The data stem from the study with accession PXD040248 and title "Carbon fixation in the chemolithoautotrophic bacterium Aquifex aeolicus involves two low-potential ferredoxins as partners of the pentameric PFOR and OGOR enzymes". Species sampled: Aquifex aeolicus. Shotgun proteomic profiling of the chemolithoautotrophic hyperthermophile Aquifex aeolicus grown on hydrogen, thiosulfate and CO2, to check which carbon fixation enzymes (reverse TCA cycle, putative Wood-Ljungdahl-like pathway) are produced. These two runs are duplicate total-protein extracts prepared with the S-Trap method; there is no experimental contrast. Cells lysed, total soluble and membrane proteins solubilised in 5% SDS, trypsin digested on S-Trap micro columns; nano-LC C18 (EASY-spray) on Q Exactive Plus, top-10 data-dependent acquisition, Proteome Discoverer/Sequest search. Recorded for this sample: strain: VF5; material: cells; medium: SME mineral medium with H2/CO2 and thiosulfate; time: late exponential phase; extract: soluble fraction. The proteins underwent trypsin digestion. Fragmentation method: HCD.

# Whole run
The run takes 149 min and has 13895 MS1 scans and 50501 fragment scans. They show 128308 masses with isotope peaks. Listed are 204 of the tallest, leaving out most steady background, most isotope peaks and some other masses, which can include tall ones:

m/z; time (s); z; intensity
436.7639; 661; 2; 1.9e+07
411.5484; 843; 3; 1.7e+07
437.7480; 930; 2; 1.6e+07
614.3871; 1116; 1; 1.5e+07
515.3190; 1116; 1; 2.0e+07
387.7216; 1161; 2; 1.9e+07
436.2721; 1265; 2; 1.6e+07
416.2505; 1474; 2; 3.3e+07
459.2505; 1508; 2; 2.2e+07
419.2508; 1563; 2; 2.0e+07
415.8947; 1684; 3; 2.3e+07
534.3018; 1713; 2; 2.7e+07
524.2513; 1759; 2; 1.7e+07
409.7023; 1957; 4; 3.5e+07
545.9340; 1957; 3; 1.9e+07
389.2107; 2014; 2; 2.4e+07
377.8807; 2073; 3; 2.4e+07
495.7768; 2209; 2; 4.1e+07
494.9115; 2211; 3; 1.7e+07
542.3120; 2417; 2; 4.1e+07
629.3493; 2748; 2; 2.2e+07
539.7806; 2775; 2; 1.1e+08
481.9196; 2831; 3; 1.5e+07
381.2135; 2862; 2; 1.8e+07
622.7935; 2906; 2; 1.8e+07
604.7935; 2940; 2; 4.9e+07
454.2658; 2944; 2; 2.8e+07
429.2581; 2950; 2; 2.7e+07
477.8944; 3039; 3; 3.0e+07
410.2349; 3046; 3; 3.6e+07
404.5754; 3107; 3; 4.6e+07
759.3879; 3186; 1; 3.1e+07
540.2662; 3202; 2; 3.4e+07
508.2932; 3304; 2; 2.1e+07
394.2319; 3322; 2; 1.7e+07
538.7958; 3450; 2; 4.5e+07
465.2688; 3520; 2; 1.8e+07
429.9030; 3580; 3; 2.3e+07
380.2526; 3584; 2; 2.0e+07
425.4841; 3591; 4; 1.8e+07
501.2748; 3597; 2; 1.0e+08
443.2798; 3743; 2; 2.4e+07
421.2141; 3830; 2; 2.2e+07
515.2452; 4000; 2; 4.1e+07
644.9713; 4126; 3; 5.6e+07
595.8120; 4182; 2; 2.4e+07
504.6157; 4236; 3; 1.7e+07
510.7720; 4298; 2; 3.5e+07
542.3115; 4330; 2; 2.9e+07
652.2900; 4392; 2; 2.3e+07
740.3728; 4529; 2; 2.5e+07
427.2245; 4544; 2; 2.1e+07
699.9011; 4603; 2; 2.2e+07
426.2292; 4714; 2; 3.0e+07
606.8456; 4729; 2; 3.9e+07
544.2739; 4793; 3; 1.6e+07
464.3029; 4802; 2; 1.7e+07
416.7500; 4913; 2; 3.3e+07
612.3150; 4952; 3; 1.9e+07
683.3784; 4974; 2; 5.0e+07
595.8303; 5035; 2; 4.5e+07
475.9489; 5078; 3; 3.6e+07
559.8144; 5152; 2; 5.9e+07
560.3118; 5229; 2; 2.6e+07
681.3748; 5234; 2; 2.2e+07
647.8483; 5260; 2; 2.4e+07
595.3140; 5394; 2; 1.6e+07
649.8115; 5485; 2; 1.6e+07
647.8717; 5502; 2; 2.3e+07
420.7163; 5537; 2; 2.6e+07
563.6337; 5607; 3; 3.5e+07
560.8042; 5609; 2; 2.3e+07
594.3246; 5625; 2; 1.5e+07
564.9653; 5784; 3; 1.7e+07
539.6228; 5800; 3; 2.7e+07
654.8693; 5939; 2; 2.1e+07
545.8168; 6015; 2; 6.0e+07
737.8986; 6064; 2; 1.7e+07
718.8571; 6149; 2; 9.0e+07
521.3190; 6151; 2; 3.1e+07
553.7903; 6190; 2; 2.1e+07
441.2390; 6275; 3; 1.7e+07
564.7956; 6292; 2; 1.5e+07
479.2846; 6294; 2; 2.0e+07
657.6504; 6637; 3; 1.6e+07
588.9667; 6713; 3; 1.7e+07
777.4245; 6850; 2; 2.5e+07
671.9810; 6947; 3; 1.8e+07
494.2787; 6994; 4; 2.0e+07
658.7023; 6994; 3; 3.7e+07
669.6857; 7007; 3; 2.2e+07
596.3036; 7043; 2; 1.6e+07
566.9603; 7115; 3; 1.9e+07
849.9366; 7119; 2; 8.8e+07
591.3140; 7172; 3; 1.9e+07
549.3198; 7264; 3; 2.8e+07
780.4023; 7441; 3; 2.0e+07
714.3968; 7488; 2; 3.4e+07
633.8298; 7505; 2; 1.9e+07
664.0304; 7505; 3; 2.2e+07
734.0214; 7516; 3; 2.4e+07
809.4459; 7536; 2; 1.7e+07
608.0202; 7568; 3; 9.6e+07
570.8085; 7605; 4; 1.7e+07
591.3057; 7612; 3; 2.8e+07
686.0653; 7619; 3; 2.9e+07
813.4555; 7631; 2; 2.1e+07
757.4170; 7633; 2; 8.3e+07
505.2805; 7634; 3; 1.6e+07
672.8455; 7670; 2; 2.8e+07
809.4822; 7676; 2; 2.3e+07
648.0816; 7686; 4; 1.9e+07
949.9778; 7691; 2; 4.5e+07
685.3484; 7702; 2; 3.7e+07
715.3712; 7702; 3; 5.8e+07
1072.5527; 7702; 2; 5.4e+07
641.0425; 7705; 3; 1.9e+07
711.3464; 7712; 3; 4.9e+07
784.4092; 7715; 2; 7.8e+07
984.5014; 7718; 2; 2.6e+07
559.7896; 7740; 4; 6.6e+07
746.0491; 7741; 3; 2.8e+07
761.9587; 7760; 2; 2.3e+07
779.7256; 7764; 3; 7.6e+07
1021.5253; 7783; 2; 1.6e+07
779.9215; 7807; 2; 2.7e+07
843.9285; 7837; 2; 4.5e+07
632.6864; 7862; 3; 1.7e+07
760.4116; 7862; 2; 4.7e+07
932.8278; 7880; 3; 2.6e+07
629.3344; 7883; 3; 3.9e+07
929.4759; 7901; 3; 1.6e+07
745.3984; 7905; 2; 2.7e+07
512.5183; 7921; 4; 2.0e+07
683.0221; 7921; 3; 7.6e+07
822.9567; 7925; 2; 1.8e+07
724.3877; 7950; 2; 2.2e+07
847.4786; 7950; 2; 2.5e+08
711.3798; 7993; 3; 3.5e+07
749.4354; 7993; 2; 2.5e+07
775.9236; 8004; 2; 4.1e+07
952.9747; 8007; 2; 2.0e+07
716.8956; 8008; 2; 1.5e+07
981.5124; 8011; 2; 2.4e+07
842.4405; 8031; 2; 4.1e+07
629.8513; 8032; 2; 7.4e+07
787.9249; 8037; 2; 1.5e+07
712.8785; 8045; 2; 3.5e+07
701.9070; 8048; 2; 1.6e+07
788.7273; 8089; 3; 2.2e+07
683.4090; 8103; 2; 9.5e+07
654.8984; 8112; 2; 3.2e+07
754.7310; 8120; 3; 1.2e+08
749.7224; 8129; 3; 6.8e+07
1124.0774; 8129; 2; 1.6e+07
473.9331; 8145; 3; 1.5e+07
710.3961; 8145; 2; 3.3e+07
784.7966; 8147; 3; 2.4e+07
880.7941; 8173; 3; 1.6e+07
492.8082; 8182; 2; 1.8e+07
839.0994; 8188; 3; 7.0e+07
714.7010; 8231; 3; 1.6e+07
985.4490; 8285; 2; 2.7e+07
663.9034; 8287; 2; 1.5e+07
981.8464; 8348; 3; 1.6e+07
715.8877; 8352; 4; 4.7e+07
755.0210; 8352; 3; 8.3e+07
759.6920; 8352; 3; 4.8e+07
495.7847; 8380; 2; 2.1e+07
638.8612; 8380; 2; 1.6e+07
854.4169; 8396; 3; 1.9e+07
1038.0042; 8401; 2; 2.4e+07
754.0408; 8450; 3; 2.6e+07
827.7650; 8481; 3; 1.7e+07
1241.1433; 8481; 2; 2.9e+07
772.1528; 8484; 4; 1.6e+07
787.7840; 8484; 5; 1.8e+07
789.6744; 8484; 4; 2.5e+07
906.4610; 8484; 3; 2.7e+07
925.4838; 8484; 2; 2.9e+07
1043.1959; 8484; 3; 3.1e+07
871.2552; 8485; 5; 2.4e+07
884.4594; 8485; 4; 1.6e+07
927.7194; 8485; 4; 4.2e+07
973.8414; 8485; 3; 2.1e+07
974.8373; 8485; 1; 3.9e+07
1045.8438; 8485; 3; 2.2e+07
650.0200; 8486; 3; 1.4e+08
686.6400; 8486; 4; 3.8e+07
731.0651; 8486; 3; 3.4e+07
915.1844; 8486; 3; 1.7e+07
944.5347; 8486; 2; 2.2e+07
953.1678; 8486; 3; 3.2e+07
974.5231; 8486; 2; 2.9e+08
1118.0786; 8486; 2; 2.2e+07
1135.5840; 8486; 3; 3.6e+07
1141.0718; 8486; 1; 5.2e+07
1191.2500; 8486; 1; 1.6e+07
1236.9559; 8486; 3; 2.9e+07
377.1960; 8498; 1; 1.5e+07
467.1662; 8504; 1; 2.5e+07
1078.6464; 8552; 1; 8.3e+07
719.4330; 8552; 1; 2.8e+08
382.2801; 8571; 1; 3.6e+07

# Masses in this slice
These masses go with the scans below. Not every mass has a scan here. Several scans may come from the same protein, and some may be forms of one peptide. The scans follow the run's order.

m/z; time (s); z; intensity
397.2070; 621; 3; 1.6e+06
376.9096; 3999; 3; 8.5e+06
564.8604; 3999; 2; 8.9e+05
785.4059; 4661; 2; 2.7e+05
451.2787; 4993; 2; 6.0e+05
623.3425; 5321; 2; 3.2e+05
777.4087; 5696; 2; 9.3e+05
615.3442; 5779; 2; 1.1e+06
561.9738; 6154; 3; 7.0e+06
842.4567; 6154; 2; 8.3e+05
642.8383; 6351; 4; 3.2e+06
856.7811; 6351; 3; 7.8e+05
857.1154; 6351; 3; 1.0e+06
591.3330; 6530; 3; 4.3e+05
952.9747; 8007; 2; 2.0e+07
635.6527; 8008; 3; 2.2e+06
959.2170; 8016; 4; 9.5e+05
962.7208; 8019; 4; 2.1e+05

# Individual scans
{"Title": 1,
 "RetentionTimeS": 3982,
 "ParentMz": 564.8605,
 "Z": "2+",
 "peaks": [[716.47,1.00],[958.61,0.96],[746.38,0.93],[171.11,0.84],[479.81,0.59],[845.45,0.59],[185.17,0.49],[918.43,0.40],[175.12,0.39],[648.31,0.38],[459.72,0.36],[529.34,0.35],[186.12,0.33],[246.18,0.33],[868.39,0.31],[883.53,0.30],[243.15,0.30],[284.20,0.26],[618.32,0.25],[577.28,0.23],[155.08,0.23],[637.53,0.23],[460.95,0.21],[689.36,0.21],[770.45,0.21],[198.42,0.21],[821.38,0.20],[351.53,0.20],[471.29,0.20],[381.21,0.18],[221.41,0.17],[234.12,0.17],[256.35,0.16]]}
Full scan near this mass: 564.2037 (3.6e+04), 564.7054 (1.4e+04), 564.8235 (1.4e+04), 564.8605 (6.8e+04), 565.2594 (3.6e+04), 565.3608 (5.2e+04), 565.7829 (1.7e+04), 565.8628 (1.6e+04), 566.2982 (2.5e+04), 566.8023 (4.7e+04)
Potential peptides:
1. AVGGKPIFLVK 99%
Source protein: Glutamate-1-semialdehyde 2,1-aminomutase (hemL, O66998)
Ions assigned: 246.18 = y2+; 716.47 = y6+; 958.61 = y9+; 479.81 = y9++; 529.34 = y10++; 171.11 = b2+; 770.45 = b8+; 883.53 = b9+; 471.29 = y9-NH3++; 243.15 = int. GGK
Likely co-fragmented peptide: VAIVGATGEVGR (2+), giving 175.12 = y1+; 284.20 = b3+; 618.32 = y6+; 689.36 = y7+; 746.38 = y8+; 845.45 = y9+

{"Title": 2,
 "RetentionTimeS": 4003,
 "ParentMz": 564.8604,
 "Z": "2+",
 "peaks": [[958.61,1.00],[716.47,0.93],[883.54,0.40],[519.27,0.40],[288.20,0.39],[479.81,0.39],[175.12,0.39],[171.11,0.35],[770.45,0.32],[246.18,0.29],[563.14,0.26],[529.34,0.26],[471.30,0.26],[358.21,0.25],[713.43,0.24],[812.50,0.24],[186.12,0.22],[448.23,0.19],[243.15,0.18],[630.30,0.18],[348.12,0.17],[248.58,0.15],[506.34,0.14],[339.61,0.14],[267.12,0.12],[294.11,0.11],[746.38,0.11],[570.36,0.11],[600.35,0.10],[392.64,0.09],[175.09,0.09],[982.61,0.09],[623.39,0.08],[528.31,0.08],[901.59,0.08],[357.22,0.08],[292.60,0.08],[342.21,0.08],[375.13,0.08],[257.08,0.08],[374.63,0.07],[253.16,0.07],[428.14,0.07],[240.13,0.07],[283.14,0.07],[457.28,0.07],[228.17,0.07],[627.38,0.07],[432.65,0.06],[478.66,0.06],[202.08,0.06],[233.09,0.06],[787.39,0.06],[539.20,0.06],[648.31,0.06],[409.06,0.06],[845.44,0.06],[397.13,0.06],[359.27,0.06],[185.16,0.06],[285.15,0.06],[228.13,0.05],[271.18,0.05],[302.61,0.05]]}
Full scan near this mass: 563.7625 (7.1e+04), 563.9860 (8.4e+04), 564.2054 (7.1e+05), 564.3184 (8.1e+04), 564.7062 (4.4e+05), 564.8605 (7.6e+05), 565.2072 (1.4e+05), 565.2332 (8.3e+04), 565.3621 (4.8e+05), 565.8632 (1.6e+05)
Same precursor as scan 1 and at about the same time. Shared peaks include that scan's b2+, b8+, b9+, y2+, y6+, y9+, y9++ and y10++.
Potential peptides:
1. AVGGKPIFLVK 99%
Source protein: Glutamate-1-semialdehyde 2,1-aminomutase (hemL, O66998)
Ions assigned: 246.18 = y2+; 359.27 = y3+; 506.34 = y4+; 716.47 = y6+; 901.59 = y8+; 958.61 = y9+; 479.81 = y9++; 529.34 = y10++; 171.11 = b2+; 228.13 = b3+; 285.15 = b4+; 623.39 = b7+; 770.45 = b8+; 883.54 = b9+; 982.61 = b10+; 228.17 = y2-H2O+; 471.30 = y9-NH3++; 186.12 = int. GK; 243.15 = int. GGK; 342.21 = int. VGGK; 358.21 = int. PIF; 570.36 = int. PIFLV

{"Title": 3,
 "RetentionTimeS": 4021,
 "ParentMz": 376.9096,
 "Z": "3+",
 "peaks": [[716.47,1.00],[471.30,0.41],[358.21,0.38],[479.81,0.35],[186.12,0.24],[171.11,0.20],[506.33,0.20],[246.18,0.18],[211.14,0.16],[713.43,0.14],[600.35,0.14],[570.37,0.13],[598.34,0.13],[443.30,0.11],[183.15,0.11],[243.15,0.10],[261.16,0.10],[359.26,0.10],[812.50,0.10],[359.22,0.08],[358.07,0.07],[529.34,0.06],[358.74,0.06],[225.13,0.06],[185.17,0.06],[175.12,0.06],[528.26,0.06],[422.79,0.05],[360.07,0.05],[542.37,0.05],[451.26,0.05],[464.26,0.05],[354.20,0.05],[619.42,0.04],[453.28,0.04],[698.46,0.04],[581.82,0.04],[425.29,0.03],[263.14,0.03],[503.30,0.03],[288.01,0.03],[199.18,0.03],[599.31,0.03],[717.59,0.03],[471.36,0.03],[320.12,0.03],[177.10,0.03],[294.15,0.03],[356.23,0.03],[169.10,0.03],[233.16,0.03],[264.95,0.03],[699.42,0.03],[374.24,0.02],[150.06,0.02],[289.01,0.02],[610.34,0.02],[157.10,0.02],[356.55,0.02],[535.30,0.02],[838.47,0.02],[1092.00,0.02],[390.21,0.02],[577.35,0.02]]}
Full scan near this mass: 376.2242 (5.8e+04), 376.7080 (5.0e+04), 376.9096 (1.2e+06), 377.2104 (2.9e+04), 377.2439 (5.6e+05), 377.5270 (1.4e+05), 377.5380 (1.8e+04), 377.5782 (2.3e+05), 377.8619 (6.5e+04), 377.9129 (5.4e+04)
The same neutral mass as scan 1, in a different charge state. Recurring here: scan 1's b2+, y2+, y6+, y9++ and y10++.
Potential peptides:
1. AVGGKPIFLVK 99%
Source protein: Glutamate-1-semialdehyde 2,1-aminomutase (hemL, O66998)
Ions assigned: 246.18 = y2+; 359.26 = y3+; 506.33 = y4+; 619.42 = y5+; 716.47 = y6+; 358.74 = y6++; 422.79 = y7++; 479.81 = y9++; 529.34 = y10++; 171.11 = b2+; 471.30 = y9-NH3++; 157.10 = int. VG; 183.15 = int. PI-CO; 186.12 = int. GK; 211.14 = int. PI; 233.16 = int. IF-CO; 243.15 = int. GGK; 261.16 = int. IF; 358.21 = int. PIF; 374.24 = int. IFL; 570.37 = int. PIFLV

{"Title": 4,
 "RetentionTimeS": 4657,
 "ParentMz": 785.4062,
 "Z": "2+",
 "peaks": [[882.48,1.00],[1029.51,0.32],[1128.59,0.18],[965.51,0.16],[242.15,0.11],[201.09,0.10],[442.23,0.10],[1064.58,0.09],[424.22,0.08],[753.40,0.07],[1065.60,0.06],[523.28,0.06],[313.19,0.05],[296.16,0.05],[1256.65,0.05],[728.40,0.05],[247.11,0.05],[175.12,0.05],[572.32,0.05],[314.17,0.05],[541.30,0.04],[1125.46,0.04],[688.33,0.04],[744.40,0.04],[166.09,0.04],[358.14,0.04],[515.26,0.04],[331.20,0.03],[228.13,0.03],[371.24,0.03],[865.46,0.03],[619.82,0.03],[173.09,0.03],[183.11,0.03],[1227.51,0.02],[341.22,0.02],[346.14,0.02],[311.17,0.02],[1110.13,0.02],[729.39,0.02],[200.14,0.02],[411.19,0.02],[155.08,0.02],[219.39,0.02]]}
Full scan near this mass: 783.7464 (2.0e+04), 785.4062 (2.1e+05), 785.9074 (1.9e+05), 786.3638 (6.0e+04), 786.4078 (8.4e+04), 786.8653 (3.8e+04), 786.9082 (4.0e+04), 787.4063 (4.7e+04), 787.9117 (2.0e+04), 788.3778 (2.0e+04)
Potential peptides:
1. EALQVM[+15.9949]PGGVNSPVR 99%
Source protein: Glutamate-1-semialdehyde 2,1-aminomutase (hemL, O66998)
Ions assigned: 175.12 = y1+; 371.24 = y3+; 572.32 = y5+; 728.40 = y7+; 882.48 = y9+; 1029.51 = y10+; 515.26 = y10++; 1128.59 = y11+; 1256.65 = y12+; 201.09 = b2+; 314.17 = b3+; 442.23 = b4+; 541.30 = b5+; 688.33 = b6+; 865.46 = y9-NH3+; 965.51 = y10-CH4SO+; 1064.58 = y11-CH4SO+; 619.82 = y12-H2O++; 296.16 = b3-H2O+; 424.22 = b4-H2O+; 523.28 = b5-H2O+; 173.09 = a2+; 753.40 = prec-CH4SO++; 155.08 = int. PG; 200.14 = int. QV-CO; 228.13 = int. QV; 242.15 = int. LQ; 247.11 = int. VM[+15.9949]; 313.19 = int. ALQ; 341.22 = int. LQV

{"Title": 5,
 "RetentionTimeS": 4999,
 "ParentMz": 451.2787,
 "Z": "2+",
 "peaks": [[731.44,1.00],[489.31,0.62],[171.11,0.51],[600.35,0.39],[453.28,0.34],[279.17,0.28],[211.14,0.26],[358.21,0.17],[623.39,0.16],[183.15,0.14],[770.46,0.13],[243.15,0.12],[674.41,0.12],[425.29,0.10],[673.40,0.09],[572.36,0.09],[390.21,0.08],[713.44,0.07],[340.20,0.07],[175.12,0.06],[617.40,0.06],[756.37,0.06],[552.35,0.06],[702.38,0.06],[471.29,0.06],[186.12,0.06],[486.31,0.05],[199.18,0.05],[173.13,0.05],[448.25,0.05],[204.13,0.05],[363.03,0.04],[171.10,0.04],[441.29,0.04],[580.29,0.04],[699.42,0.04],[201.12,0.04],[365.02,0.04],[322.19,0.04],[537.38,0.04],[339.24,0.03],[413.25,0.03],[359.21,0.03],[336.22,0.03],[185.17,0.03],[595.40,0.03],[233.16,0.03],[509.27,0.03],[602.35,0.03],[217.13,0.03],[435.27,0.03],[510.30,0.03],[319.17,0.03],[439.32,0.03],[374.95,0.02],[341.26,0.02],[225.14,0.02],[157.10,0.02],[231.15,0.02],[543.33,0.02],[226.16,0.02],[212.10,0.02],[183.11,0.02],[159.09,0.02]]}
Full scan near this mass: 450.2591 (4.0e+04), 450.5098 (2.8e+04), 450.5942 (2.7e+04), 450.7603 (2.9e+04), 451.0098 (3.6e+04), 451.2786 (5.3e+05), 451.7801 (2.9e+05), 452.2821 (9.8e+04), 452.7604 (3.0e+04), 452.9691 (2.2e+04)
Relative to scan 2, the neutral mass is about 227.16 Da lighter. Recurring here: scan 2's b2+, b7+ and b8+. Moved by the same mass: that scan's y4+ to 279.17 (y2+ here), y6+ to 489.31 (y4+ here), y9+ to 731.44 (y7+ here).
Potential peptides:
1. AVGGKPIFL 99%
Source protein: Glutamate-1-semialdehyde 2,1-aminomutase (hemL, O66998)
Ions assigned: 279.17 = y2+; 489.31 = y4+; 617.40 = y5+; 731.44 = y7+; 171.11 = b2+; 413.25 = b5+; 623.39 = b7+; 770.46 = b8+; 471.29 = y4-H2O+; 157.10 = int. VG; 183.15 = int. PI-CO; 186.12 = int. GK; 211.14 = int. PI; 226.16 = int. KP; 243.15 = int. GGK; 339.24 = int. KPI; 340.20 = int. GGKP; 358.21 = int. PIF; 486.31 = int. KPIF

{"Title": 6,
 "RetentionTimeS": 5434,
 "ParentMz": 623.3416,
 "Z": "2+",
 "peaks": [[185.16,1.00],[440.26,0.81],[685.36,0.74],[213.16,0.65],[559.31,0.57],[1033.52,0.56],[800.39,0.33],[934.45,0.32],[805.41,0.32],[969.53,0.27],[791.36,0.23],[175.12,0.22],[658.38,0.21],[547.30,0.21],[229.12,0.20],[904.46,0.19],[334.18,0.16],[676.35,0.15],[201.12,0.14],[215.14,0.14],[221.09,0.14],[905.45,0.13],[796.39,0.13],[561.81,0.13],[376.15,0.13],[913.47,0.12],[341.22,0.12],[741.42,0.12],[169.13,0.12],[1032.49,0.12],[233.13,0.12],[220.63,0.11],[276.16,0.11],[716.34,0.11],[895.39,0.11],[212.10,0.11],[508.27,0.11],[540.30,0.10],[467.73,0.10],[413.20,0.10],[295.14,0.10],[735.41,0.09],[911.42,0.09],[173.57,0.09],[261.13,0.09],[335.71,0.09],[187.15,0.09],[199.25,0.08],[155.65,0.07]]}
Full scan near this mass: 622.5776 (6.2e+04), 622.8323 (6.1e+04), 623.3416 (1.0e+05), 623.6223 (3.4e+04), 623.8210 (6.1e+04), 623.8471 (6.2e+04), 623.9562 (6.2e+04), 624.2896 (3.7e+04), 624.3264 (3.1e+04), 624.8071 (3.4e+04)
Potential peptides:
1. LVVEM[+15.9949]VPSVEK 99%
Source protein: Glutamate-1-semialdehyde 2,1-aminomutase (hemL, O66998)
Ions assigned: 276.16 = y2+; 559.31 = y5+; 658.38 = y6+; 805.41 = y7+; 934.45 = y8+; 467.73 = y8++; 1033.52 = y9+; 213.16 = b2+; 969.53 = y9-CH4SO+; 185.16 = a2+; 376.15 = int. VEM[+15.9949]; 413.20 = int. PSVE

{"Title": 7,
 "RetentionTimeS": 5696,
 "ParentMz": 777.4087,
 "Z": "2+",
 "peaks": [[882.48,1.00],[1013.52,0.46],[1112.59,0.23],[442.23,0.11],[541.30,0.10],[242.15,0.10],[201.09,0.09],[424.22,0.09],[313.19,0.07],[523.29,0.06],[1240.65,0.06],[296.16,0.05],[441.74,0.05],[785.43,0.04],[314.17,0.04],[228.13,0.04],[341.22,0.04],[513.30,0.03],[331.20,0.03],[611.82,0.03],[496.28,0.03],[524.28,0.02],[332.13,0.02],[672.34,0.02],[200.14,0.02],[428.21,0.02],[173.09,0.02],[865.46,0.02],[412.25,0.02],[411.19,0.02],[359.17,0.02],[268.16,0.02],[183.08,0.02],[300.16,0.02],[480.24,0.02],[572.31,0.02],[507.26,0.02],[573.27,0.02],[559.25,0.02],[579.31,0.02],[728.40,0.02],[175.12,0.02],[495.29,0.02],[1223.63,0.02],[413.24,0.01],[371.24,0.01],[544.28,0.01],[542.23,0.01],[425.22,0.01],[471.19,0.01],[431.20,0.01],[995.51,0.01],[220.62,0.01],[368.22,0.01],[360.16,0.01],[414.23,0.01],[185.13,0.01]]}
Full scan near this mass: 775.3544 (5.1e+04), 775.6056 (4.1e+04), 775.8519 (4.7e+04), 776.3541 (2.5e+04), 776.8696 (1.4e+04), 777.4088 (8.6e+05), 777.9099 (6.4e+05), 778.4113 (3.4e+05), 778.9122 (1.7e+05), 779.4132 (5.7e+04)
Against scan 4, this peptide measures about 16.00 Da lighter. Shared peaks include that scan's b3+, b4+, b5+, y1+, y3+, y5+, y7+ and y9+. Moved by the same mass, divided by the ion's charge: that scan's b6+ to 672.34, y10+ to 1013.52, y10++ to 507.26, y11+ to 1112.59, y12+ to 1240.65.
Potential peptides:
1. EALQVMPGGVNSPVR 99%
Source protein: Glutamate-1-semialdehyde 2,1-aminomutase (hemL, O66998)
Ions assigned: 175.12 = y1+; 371.24 = y3+; 572.31 = y5+; 728.40 = y7+; 785.43 = y8+; 882.48 = y9+; 441.74 = y9++; 1013.52 = y10+; 507.26 = y10++; 1112.59 = y11+; 1240.65 = y12+; 201.09 = b2+; 314.17 = b3+; 442.23 = b4+; 541.30 = b5+; 672.34 = b6+; 865.46 = y9-NH3+; 995.51 = y10-H2O+; 1223.63 = y12-NH3+; 611.82 = y12-H2O++; 183.08 = b2-H2O+; 296.16 = b3-H2O+; 424.22 = b4-H2O+; 523.29 = b5-H2O+; 173.09 = a2+; 414.23 = a4+; 513.30 = a5+; 185.13 = int. AL; 200.14 = int. QV-CO; 228.13 = int. QV; 242.15 = int. LQ; 313.19 = int. ALQ; 341.22 = int. LQV; 359.17 = int. QVM; 412.25 = int. ALQV; 425.22 = int. PGGVN

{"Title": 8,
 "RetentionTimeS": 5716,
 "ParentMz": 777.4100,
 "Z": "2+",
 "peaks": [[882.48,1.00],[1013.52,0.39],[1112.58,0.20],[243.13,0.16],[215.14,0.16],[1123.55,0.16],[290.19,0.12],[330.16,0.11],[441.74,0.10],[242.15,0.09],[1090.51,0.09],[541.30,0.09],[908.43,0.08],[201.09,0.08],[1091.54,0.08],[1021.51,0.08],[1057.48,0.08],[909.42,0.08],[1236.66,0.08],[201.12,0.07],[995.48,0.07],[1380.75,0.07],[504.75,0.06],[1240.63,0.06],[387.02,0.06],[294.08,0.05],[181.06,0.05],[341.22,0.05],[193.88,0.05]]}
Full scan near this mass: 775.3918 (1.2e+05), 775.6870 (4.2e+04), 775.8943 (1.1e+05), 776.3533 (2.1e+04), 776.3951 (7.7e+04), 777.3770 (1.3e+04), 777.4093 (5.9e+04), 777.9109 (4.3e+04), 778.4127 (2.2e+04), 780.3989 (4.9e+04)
The same precursor as scan 7 and at about the same time. The peaks in common include that scan's b2+, b5+, y9+, y9++, y10+, y11+ and y12+.
Potential peptides:
1. EALQVMPGGVNSPVR 90%
Source protein: Glutamate-1-semialdehyde 2,1-aminomutase (hemL, O66998)
Ions assigned: 882.48 = y9+; 441.74 = y9++; 1013.52 = y10+; 1112.58 = y11+; 1240.63 = y12+; 201.09 = b2+; 541.30 = b5+; 242.15 = int. LQ; 341.22 = int. LQV

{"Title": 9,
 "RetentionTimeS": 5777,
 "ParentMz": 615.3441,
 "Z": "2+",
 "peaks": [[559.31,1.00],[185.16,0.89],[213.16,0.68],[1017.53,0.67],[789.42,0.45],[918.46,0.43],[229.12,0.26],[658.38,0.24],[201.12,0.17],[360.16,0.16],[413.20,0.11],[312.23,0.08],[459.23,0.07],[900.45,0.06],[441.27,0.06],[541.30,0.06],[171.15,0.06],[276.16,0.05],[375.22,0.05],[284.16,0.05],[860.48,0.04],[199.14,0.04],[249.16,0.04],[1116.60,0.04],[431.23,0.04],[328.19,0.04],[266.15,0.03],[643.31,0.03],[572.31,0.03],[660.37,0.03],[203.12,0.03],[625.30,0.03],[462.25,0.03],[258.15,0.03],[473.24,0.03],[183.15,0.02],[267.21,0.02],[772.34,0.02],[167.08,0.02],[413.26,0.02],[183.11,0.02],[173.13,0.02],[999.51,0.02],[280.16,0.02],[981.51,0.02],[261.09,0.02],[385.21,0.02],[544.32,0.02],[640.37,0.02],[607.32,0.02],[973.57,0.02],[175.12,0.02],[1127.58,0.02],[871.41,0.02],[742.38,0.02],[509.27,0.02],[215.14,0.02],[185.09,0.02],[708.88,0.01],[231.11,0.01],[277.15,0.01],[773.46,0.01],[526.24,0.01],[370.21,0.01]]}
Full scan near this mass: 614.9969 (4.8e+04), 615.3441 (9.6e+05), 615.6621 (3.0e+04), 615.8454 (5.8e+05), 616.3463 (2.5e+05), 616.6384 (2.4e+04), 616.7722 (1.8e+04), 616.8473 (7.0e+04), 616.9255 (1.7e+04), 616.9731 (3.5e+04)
Relative to scan 6, this peptide measures about 15.99 Da lighter. Recurring here: that scan's b2+, y2+, y5+ and y6+. Shifted by that mass: that scan's y7+ to 789.42, y8+ to 918.46, y9+ to 1017.53.
Potential peptides:
1. LVVEMVPSVEK 99%
Source protein: Glutamate-1-semialdehyde 2,1-aminomutase (hemL, O66998)
Ions assigned: 276.16 = y2+; 375.22 = y3+; 462.25 = y4+; 559.31 = y5+; 280.16 = y5++; 658.38 = y6+; 789.42 = y7+; 918.46 = y8+; 1017.53 = y9+; 509.27 = y9++; 1116.60 = y10+; 213.16 = b2+; 312.23 = b3+; 441.27 = b4+; 572.31 = b5+; 258.15 = y2-H2O+; 541.30 = y5-H2O+; 640.37 = y6-H2O+; 900.45 = y8-H2O+; 999.51 = y9-H2O+; 185.16 = a2+; 544.32 = a5+; 167.08 = int. PS-H2O; 171.15 = int. VV-CO; 185.09 = int. PS; 199.14 = int. VV; 201.12 = int. VE-CO; 203.12 = int. MV-CO; 229.12 = int. VE; 231.11 = int. MV; 261.09 = int. EM; 266.15 = int. VPS-H2O; 284.16 = int. VPS; 328.19 = int. VVE; 360.16 = int. VEM; 413.20 = int. PSVE; 459.23 = int. VVEM

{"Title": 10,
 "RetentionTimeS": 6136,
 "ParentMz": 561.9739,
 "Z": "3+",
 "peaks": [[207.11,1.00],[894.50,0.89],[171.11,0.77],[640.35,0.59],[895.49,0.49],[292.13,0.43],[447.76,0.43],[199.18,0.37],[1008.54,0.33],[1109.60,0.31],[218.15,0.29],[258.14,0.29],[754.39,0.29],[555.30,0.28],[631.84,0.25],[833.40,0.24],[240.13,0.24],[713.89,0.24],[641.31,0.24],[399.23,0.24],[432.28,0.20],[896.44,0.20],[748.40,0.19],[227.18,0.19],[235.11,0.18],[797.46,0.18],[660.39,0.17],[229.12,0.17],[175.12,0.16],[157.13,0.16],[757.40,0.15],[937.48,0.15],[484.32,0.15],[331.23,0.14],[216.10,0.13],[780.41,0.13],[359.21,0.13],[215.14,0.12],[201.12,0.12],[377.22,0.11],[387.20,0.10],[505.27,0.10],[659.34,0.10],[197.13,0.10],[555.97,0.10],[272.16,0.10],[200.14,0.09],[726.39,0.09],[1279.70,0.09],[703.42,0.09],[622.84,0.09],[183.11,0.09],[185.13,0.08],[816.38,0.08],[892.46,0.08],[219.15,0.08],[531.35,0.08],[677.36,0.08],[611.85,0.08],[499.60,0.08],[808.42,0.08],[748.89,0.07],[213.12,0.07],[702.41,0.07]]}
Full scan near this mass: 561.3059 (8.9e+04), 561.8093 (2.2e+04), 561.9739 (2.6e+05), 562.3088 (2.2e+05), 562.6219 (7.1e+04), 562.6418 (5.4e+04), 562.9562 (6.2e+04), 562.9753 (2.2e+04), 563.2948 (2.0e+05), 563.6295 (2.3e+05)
Potential peptides:
1. GLSFGLTNPHEVTLAK 99%
Source protein: Glutamate-1-semialdehyde 2,1-aminomutase (hemL, O66998)
Ions assigned: 218.15 = y2+; 331.23 = y3+; 432.28 = y4+; 531.35 = y5+; 660.39 = y6+; 797.46 = y7+; 399.23 = y7++; 894.50 = y8+; 447.76 = y8++; 1008.54 = y9+; 1109.60 = y10+; 555.30 = y10++; 611.85 = y11++; 1279.70 = y12+; 640.35 = y12++; 713.89 = y13++; 757.40 = y14++; 505.27 = y14+++; 171.11 = b2+; 258.14 = b3+; 200.14 = y2-H2O+; 201.12 = y2-NH3+; 631.84 = y12-NH3++; 748.40 = y14-H2O++; 748.89 = y14-NH3++; 240.13 = b3-H2O+; 387.20 = b4-H2O+; 555.97 = prec-H2O+++; 157.13 = int. LA-CO; 185.13 = int. LA; 197.13 = int. LT-H2O; 207.11 = int. SF-CO; 215.14 = int. LT; 216.10 = int. TN; 229.12 = int. EV; 235.11 = int. SF; 272.16 = int. GLT; 292.13 = int. SFG; 677.36 = int. PHEVTL

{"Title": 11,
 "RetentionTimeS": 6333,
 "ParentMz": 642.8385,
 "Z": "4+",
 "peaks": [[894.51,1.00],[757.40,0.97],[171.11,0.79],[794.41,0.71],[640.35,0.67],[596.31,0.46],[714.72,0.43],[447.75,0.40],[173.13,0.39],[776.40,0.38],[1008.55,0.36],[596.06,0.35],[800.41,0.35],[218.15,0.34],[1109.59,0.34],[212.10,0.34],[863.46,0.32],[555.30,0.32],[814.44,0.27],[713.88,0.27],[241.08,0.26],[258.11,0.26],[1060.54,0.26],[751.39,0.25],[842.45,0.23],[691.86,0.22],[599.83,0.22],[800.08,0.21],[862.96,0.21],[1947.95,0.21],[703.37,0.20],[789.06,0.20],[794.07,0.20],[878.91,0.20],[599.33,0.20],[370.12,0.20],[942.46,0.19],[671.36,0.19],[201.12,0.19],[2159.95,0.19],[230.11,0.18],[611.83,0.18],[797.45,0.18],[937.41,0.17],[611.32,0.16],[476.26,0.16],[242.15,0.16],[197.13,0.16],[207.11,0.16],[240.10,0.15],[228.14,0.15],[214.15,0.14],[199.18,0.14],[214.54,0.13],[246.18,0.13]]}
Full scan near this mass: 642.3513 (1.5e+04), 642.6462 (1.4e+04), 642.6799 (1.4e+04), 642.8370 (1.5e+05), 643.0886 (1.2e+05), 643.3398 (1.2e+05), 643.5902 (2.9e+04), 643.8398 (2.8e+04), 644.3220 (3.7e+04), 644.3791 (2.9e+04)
Relative to scan 10, the neutral mass is about 884.43 Da heavier. Shared peaks include that scan's y8++, y9+, y10+, y10++, y11++, y12++, y13++ and y14++. Shifted by that mass, divided by the ion's charge: scan 10's y14+++ to 800.08 (y22+++ here).
Potential peptides:
1. AVQEEAEKGLSFGLTNPHEVTLAK 99%
Source protein: Glutamate-1-semialdehyde 2,1-aminomutase (hemL, O66998)
Ions assigned: 218.15 = y2+; 797.45 = y7+; 894.51 = y8+; 447.75 = y8++; 1008.55 = y9+; 1109.59 = y10+; 555.30 = y10++; 611.83 = y11++; 640.35 = y12++; 713.88 = y13++; 476.26 = y13+++; 757.40 = y14++; 842.45 = y16++; 671.36 = y19+++; 800.08 = y22+++; 171.11 = b2+; 942.46 = b9+; 201.12 = y2-NH3+; 1060.54 = b20-NH3++; 212.10 = int. NP; 228.14 = int. VQ; 230.11 = int. QE-CO; 258.11 = int. QE; 800.41 = y22+++ M+1

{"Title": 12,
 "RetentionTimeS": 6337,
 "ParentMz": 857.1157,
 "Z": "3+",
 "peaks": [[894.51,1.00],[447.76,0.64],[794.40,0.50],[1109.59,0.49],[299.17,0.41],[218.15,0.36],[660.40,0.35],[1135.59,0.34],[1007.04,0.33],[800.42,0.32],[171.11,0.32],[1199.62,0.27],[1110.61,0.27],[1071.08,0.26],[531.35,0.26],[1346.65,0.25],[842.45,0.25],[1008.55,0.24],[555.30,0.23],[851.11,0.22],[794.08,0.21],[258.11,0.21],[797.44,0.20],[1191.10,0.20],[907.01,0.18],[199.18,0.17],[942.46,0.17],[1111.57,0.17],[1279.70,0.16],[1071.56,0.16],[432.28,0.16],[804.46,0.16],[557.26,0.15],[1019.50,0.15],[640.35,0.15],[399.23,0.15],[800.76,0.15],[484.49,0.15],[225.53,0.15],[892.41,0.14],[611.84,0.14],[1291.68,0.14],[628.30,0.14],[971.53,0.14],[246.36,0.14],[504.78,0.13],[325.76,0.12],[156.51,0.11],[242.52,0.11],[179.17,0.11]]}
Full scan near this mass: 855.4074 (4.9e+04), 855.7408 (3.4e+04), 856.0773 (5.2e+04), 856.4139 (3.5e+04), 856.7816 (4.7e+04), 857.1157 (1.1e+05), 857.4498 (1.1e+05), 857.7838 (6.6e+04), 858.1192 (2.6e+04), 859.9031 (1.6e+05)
Potential peptides:
1. AVQEEAEKGLSFGLTNPHEVTLAK selected as M+1 99%
Source protein: Glutamate-1-semialdehyde 2,1-aminomutase (hemL, O66998)
Ions assigned: 218.15 = y2+; 432.28 = y4+; 531.35 = y5+; 660.40 = y6+; 797.44 = y7+; 399.23 = y7++; 894.51 = y8+; 447.76 = y8++; 1008.55 = y9+; 504.78 = y9++; 1109.59 = y10+; 555.30 = y10++; 611.84 = y11++; 1279.70 = y12+; 640.35 = y12++; 842.45 = y16++; 1071.08 = y20++; 1135.59 = y21++; 1199.62 = y22++; 171.11 = b2+; 299.17 = b3+; 557.26 = b5+; 628.30 = b6+; 942.46 = b9+; 1346.65 = b13+; 1019.50 = b19++; 1191.10 = y22-NH3++; 851.11 = prec-NH3+++; 258.11 = int. QE

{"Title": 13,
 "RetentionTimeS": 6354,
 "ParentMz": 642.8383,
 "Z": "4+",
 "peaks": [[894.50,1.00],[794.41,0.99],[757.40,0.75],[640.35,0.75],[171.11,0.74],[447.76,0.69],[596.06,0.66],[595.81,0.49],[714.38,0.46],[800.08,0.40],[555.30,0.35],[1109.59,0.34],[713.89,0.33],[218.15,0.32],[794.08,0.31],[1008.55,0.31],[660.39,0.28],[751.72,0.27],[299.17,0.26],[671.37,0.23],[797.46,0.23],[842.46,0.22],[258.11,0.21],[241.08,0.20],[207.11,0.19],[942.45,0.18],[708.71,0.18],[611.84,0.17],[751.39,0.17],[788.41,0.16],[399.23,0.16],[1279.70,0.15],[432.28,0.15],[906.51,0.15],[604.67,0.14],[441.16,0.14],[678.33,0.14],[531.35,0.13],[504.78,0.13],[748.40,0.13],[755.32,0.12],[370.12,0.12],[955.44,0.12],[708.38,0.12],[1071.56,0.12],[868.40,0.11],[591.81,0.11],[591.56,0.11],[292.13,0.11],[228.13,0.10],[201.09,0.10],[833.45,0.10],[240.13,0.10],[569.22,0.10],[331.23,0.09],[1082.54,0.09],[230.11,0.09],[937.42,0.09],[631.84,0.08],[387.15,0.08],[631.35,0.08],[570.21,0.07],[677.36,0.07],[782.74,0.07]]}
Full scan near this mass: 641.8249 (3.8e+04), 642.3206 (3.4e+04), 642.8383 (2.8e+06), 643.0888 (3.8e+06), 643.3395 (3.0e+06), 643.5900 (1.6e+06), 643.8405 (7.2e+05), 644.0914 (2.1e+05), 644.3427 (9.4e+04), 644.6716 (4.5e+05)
The same precursor as scan 11 and at about the same time. Recurring here: scan 11's y10++, y11++, y12++, y13++, y14++, y16++, y19+++ and y22+++.
Potential peptides:
1. AVQEEAEKGLSFGLTNPHEVTLAK 99%
Source protein: Glutamate-1-semialdehyde 2,1-aminomutase (hemL, O66998)
Ions assigned: 218.15 = y2+; 331.23 = y3+; 432.28 = y4+; 531.35 = y5+; 660.39 = y6+; 797.46 = y7+; 399.23 = y7++; 894.50 = y8+; 447.76 = y8++; 1008.55 = y9+; 504.78 = y9++; 1109.59 = y10+; 555.30 = y10++; 611.84 = y11++; 1279.70 = y12+; 640.35 = y12++; 713.89 = y13++; 757.40 = y14++; 842.46 = y16++; 906.51 = y17++; 604.67 = y17+++; 671.37 = y19+++; 714.38 = y20+++; 800.08 = y22+++; 171.11 = b2+; 299.17 = b3+; 942.45 = b9+; 631.35 = y12-H2O++; 631.84 = y12-NH3++; 748.40 = y14-H2O++; 833.45 = y16-H2O++; 868.40 = b8-NH3+; 201.09 = int. EA; 228.13 = int. VQ; 230.11 = int. QE-CO; 258.11 = int. QE; 292.13 = int. SFG; 387.15 = int. QEE; 677.36 = int. PHEVTL

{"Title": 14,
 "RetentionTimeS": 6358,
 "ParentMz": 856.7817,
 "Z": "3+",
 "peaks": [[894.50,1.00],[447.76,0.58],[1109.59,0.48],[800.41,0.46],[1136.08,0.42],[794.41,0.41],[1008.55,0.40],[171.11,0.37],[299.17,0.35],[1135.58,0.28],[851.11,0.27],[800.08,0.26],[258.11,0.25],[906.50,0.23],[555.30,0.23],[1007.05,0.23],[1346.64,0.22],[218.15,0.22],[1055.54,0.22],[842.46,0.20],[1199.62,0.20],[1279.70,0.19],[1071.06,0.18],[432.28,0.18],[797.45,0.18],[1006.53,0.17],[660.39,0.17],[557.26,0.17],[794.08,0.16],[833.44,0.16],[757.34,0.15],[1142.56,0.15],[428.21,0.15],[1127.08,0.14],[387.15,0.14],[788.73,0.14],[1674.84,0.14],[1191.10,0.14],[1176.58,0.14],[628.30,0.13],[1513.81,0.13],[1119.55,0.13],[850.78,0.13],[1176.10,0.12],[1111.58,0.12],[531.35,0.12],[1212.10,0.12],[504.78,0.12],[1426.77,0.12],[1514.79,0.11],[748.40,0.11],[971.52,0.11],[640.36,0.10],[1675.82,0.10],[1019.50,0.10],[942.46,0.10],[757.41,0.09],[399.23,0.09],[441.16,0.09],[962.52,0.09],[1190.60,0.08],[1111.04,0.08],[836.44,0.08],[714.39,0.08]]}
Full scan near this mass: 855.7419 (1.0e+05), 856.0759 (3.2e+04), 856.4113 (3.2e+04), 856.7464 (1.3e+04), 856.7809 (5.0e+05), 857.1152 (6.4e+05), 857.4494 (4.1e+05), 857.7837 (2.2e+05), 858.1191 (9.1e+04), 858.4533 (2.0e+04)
The same neutral mass as scan 13, at another charge and at about the same time. Shared peaks include scan 13's y10+, y10++, y12+, y12++, y14++, y16++, y17++ and y22+++.
Potential peptides:
1. AVQEEAEKGLSFGLTNPHEVTLAK 99%
Source protein: Glutamate-1-semialdehyde 2,1-aminomutase (hemL, O66998)
Ions assigned: 218.15 = y2+; 432.28 = y4+; 531.35 = y5+; 660.39 = y6+; 797.45 = y7+; 399.23 = y7++; 894.50 = y8+; 447.76 = y8++; 1008.55 = y9+; 504.78 = y9++; 1109.59 = y10+; 555.30 = y10++; 1279.70 = y12+; 640.36 = y12++; 1426.77 = y13+; 1513.81 = y14+; 757.41 = y14++; 842.46 = y16++; 906.50 = y17++; 1006.53 = y19++; 1071.06 = y20++; 1135.58 = y21++; 1199.62 = y22++; 800.08 = y22+++; 171.11 = b2+; 299.17 = b3+; 428.21 = b4+; 557.26 = b5+; 628.30 = b6+; 757.34 = b7+; 942.46 = b9+; 1055.54 = b10+; 1142.56 = b11+; 1346.64 = b13+; 1674.84 = b16+; 1019.50 = b19++; 1119.55 = b21++; 1176.10 = b22++; 748.40 = y14-H2O++; 833.44 = y16-H2O++; 962.52 = y18-NH3++; 1127.08 = y21-NH3++; 1190.60 = y22-H2O++; 1191.10 = y22-NH3++; 1111.04 = b21-NH3++; 850.78 = prec-H2O+++; 851.11 = prec-NH3+++; 258.11 = int. QE; 387.15 = int. QEE; 800.41 = y22+++ M+1; 1136.08 = y21++ M+1

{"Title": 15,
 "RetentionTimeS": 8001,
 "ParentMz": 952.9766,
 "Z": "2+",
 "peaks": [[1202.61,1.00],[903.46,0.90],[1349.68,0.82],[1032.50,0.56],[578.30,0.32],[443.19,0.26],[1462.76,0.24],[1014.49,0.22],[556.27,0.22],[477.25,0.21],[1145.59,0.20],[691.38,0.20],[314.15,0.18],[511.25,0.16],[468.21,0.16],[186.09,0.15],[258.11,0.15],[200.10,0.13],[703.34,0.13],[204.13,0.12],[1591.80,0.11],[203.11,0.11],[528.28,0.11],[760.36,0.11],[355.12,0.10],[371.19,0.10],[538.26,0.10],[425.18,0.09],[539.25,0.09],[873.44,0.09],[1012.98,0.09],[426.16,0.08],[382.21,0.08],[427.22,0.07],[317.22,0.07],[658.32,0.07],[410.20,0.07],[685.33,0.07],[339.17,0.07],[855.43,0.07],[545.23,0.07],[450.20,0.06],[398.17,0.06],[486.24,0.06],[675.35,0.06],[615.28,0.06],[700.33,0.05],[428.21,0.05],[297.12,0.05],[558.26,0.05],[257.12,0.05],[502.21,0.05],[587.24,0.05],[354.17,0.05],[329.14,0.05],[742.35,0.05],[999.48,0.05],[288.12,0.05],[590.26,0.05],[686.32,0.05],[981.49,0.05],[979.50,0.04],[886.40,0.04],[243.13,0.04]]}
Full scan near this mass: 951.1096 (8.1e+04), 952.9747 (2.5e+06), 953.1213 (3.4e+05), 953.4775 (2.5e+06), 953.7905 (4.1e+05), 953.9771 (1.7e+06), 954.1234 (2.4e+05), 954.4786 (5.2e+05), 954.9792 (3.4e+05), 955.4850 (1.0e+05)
Potential peptides:
1. GGAQELFGIEPDITC[+57.0215]LGK 99%
Source protein: Glutamate-1-semialdehyde 2,1-aminomutase (hemL, O66998)
Ions assigned: 204.13 = y2+; 317.22 = y3+; 477.25 = y4+; 578.30 = y5+; 691.38 = y6+; 903.46 = y8+; 1032.50 = y9+; 1145.59 = y10+; 1202.61 = y11+; 1349.68 = y12+; 675.35 = y12++; 1462.76 = y13+; 1591.80 = y14+; 186.09 = b3+; 314.15 = b4+; 443.19 = b5+; 556.27 = b6+; 703.34 = b7+; 760.36 = b8+; 873.44 = b9+; 1014.49 = y9-H2O+; 297.12 = b4-NH3+; 425.18 = b5-H2O+; 426.16 = b5-NH3+; 538.26 = b6-H2O+; 539.25 = b6-NH3+; 685.33 = b7-H2O+; 742.35 = b8-H2O+; 855.43 = b9-H2O+; 528.28 = a6+; 200.10 = int. AQ; 243.13 = int. EL; 257.12 = int. GAQ; 258.11 = int. QE; 329.14 = int. AQE; 371.19 = int. QEL; 700.33 = int. PDITC[+57.0215]L

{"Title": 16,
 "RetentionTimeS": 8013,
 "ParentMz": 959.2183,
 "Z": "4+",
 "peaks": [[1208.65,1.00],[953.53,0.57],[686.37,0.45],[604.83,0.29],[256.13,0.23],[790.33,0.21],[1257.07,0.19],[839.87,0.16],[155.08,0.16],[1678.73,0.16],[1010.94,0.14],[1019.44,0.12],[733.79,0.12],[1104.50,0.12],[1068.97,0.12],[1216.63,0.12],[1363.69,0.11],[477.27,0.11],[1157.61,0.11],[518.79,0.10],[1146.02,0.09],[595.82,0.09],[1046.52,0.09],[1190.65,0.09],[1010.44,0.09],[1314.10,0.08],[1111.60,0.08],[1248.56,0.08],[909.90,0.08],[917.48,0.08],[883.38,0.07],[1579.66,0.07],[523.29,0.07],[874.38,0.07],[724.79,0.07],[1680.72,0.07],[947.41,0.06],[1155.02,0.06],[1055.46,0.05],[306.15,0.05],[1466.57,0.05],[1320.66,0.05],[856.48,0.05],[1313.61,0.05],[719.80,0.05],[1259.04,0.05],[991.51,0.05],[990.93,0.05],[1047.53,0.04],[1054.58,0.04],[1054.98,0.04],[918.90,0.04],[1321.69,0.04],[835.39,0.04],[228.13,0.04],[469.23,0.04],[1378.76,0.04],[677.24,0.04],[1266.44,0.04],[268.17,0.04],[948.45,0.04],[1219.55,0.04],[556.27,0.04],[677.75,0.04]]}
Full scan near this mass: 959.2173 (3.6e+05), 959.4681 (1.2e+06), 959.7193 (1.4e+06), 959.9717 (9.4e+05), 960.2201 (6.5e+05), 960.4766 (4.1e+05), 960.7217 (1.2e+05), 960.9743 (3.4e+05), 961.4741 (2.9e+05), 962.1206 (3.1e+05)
Potential peptides:
1. FEGC[+57.0215]YHGHYDSLLVSAGSGVATFGIPGTPGIPEEIAK 99%
Source protein: Glutamate-1-semialdehyde 2,1-aminomutase (hemL, O66998)
Ions assigned: 686.37 = y6+; 856.48 = y8+; 953.53 = y9+; 477.27 = y9++; 1054.58 = y10+; 1111.60 = y11+; 1208.65 = y12+; 604.83 = y12++; 1378.76 = y14+; 1466.57 = b12+; 733.79 = b12++; 1579.66 = b13+; 790.33 = b13++; 1678.73 = b14+; 839.87 = b14++; 883.38 = b15++; 918.90 = b16++; 947.41 = b17++; 990.93 = b18++; 1019.44 = b19++; 1068.97 = b20++; 1104.50 = b21++; 1155.02 = b22++; 1257.07 = b24++; 1313.61 = b25++; 518.79 = y10-H2O++; 1190.65 = y12-H2O+; 595.82 = y12-H2O++; 724.79 = b12-H2O++; 874.38 = b15-H2O++; 909.90 = b16-H2O++; 1010.44 = b19-H2O++; 1146.02 = b22-H2O++; 1219.55 = b23-H2O++; 306.15 = a3+; 155.08 = int. PG; 228.13 = int. GVA; 256.13 = int. PGT; 268.17 = int. GIP; 469.23 = int. IPEE; 523.29 = int. PGTPGI; 1010.94 = b19-H2O++ M+1; 1314.10 = b25++ M+1

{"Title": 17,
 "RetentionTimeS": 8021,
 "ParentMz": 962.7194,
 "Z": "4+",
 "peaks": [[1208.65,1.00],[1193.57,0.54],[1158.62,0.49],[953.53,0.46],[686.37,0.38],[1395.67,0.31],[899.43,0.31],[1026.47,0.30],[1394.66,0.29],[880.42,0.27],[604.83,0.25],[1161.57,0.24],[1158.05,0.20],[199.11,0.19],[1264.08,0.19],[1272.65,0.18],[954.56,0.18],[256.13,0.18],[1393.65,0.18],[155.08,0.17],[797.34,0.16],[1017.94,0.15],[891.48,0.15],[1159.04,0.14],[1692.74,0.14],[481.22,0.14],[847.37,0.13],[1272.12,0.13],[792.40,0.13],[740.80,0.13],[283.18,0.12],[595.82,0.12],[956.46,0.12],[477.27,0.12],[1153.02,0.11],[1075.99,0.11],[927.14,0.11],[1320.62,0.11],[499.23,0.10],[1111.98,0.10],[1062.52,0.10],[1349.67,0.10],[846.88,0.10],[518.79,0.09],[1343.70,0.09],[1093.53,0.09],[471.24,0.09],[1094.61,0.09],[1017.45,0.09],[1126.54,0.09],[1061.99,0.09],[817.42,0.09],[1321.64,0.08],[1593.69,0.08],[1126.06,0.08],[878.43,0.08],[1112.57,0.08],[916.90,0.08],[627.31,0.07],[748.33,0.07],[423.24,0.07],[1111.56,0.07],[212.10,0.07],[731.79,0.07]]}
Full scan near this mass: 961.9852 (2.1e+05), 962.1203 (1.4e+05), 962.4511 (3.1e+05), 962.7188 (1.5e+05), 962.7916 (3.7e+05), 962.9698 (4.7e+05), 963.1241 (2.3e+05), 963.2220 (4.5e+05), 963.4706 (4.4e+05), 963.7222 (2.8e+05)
Potential peptides:
1. FE[+14.0157]GC[+57.0215]YHGHYDSLLVSAGSGVATFGIPGTPGIPEEIAK 20%
2. FEGC[+57.0215]YHGHYD[+14.0157]SLLVSAGSGVATFGIPGTPGIPEEIAK 15%
Source protein: Glutamate-1-semialdehyde 2,1-aminomutase (hemL, O66998), if the peptide is right
Ions assigned for the first candidate: 686.37 = y6+; 953.53 = y9+; 477.27 = y9++; 1208.65 = y12+; 604.83 = y12++; 740.80 = b12++; 1593.69 = b13+; 797.34 = b13++; 1692.74 = b14+; 846.88 = b14++; 1026.47 = b19++; 1075.99 = b20++; 1264.08 = b24++; 1320.62 = b25++; 518.79 = y10-H2O++; 595.82 = y12-H2O++; 731.79 = b12-H2O++; 916.90 = b16-H2O++; 1017.45 = b19-H2O++; 1153.02 = b22-H2O++; 256.13 = int. PGT; 847.37 = b14++ M+1

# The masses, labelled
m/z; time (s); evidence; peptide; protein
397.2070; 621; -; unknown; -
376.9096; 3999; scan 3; AVGGKPIFLVK; hemL
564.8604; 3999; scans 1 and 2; AVGGKPIFLVK; hemL
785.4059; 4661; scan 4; EALQVM[+15.9949]PGGVNSPVR; hemL
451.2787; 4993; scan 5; AVGGKPIFL; hemL
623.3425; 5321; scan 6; LVVEM[+15.9949]VPSVEK; hemL
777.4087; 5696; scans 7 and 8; EALQVMPGGVNSPVR; hemL
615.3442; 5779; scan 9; LVVEMVPSVEK; hemL
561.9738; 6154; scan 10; GLSFGLTNPHEVTLAK; hemL
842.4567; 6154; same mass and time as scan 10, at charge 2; GLSFGLTNPHEVTLAK; hemL
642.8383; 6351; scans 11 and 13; AVQEEAEKGLSFGLTNPHEVTLAK; hemL
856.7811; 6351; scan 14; AVQEEAEKGLSFGLTNPHEVTLAK; hemL
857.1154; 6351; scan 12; AVQEEAEKGLSFGLTNPHEVTLAK selected as M+1; hemL
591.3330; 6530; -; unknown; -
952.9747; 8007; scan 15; GGAQELFGIEPDITC[+57.0215]LGK; hemL
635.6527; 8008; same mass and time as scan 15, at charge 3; GGAQELFGIEPDITC[+57.0215]LGK; hemL
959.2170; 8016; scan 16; FEGC[+57.0215]YHGHYDSLLVSAGSGVATFGIPGTPGIPEEIAK; hemL
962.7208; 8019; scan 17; FE[+14.0157]GC[+57.0215]YHGHYDSLLVSAGSGVATFGIPGTPGIPEEIAK (only a guess); hemL, if the peptide is right

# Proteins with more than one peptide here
- Scans 1, 2, 3, 4, 5, 6, 7, 8, 9, 10, 11, 12, 13, 14, 15 and 16: 8 peptides of Glutamate-1-semialdehyde 2,1-aminomutase (hemL, O66998). These scans cover residues 9-23, 27-37, 73-107, 137-173 and 247-264 of its 424 residues. Scan 17 may belong here too.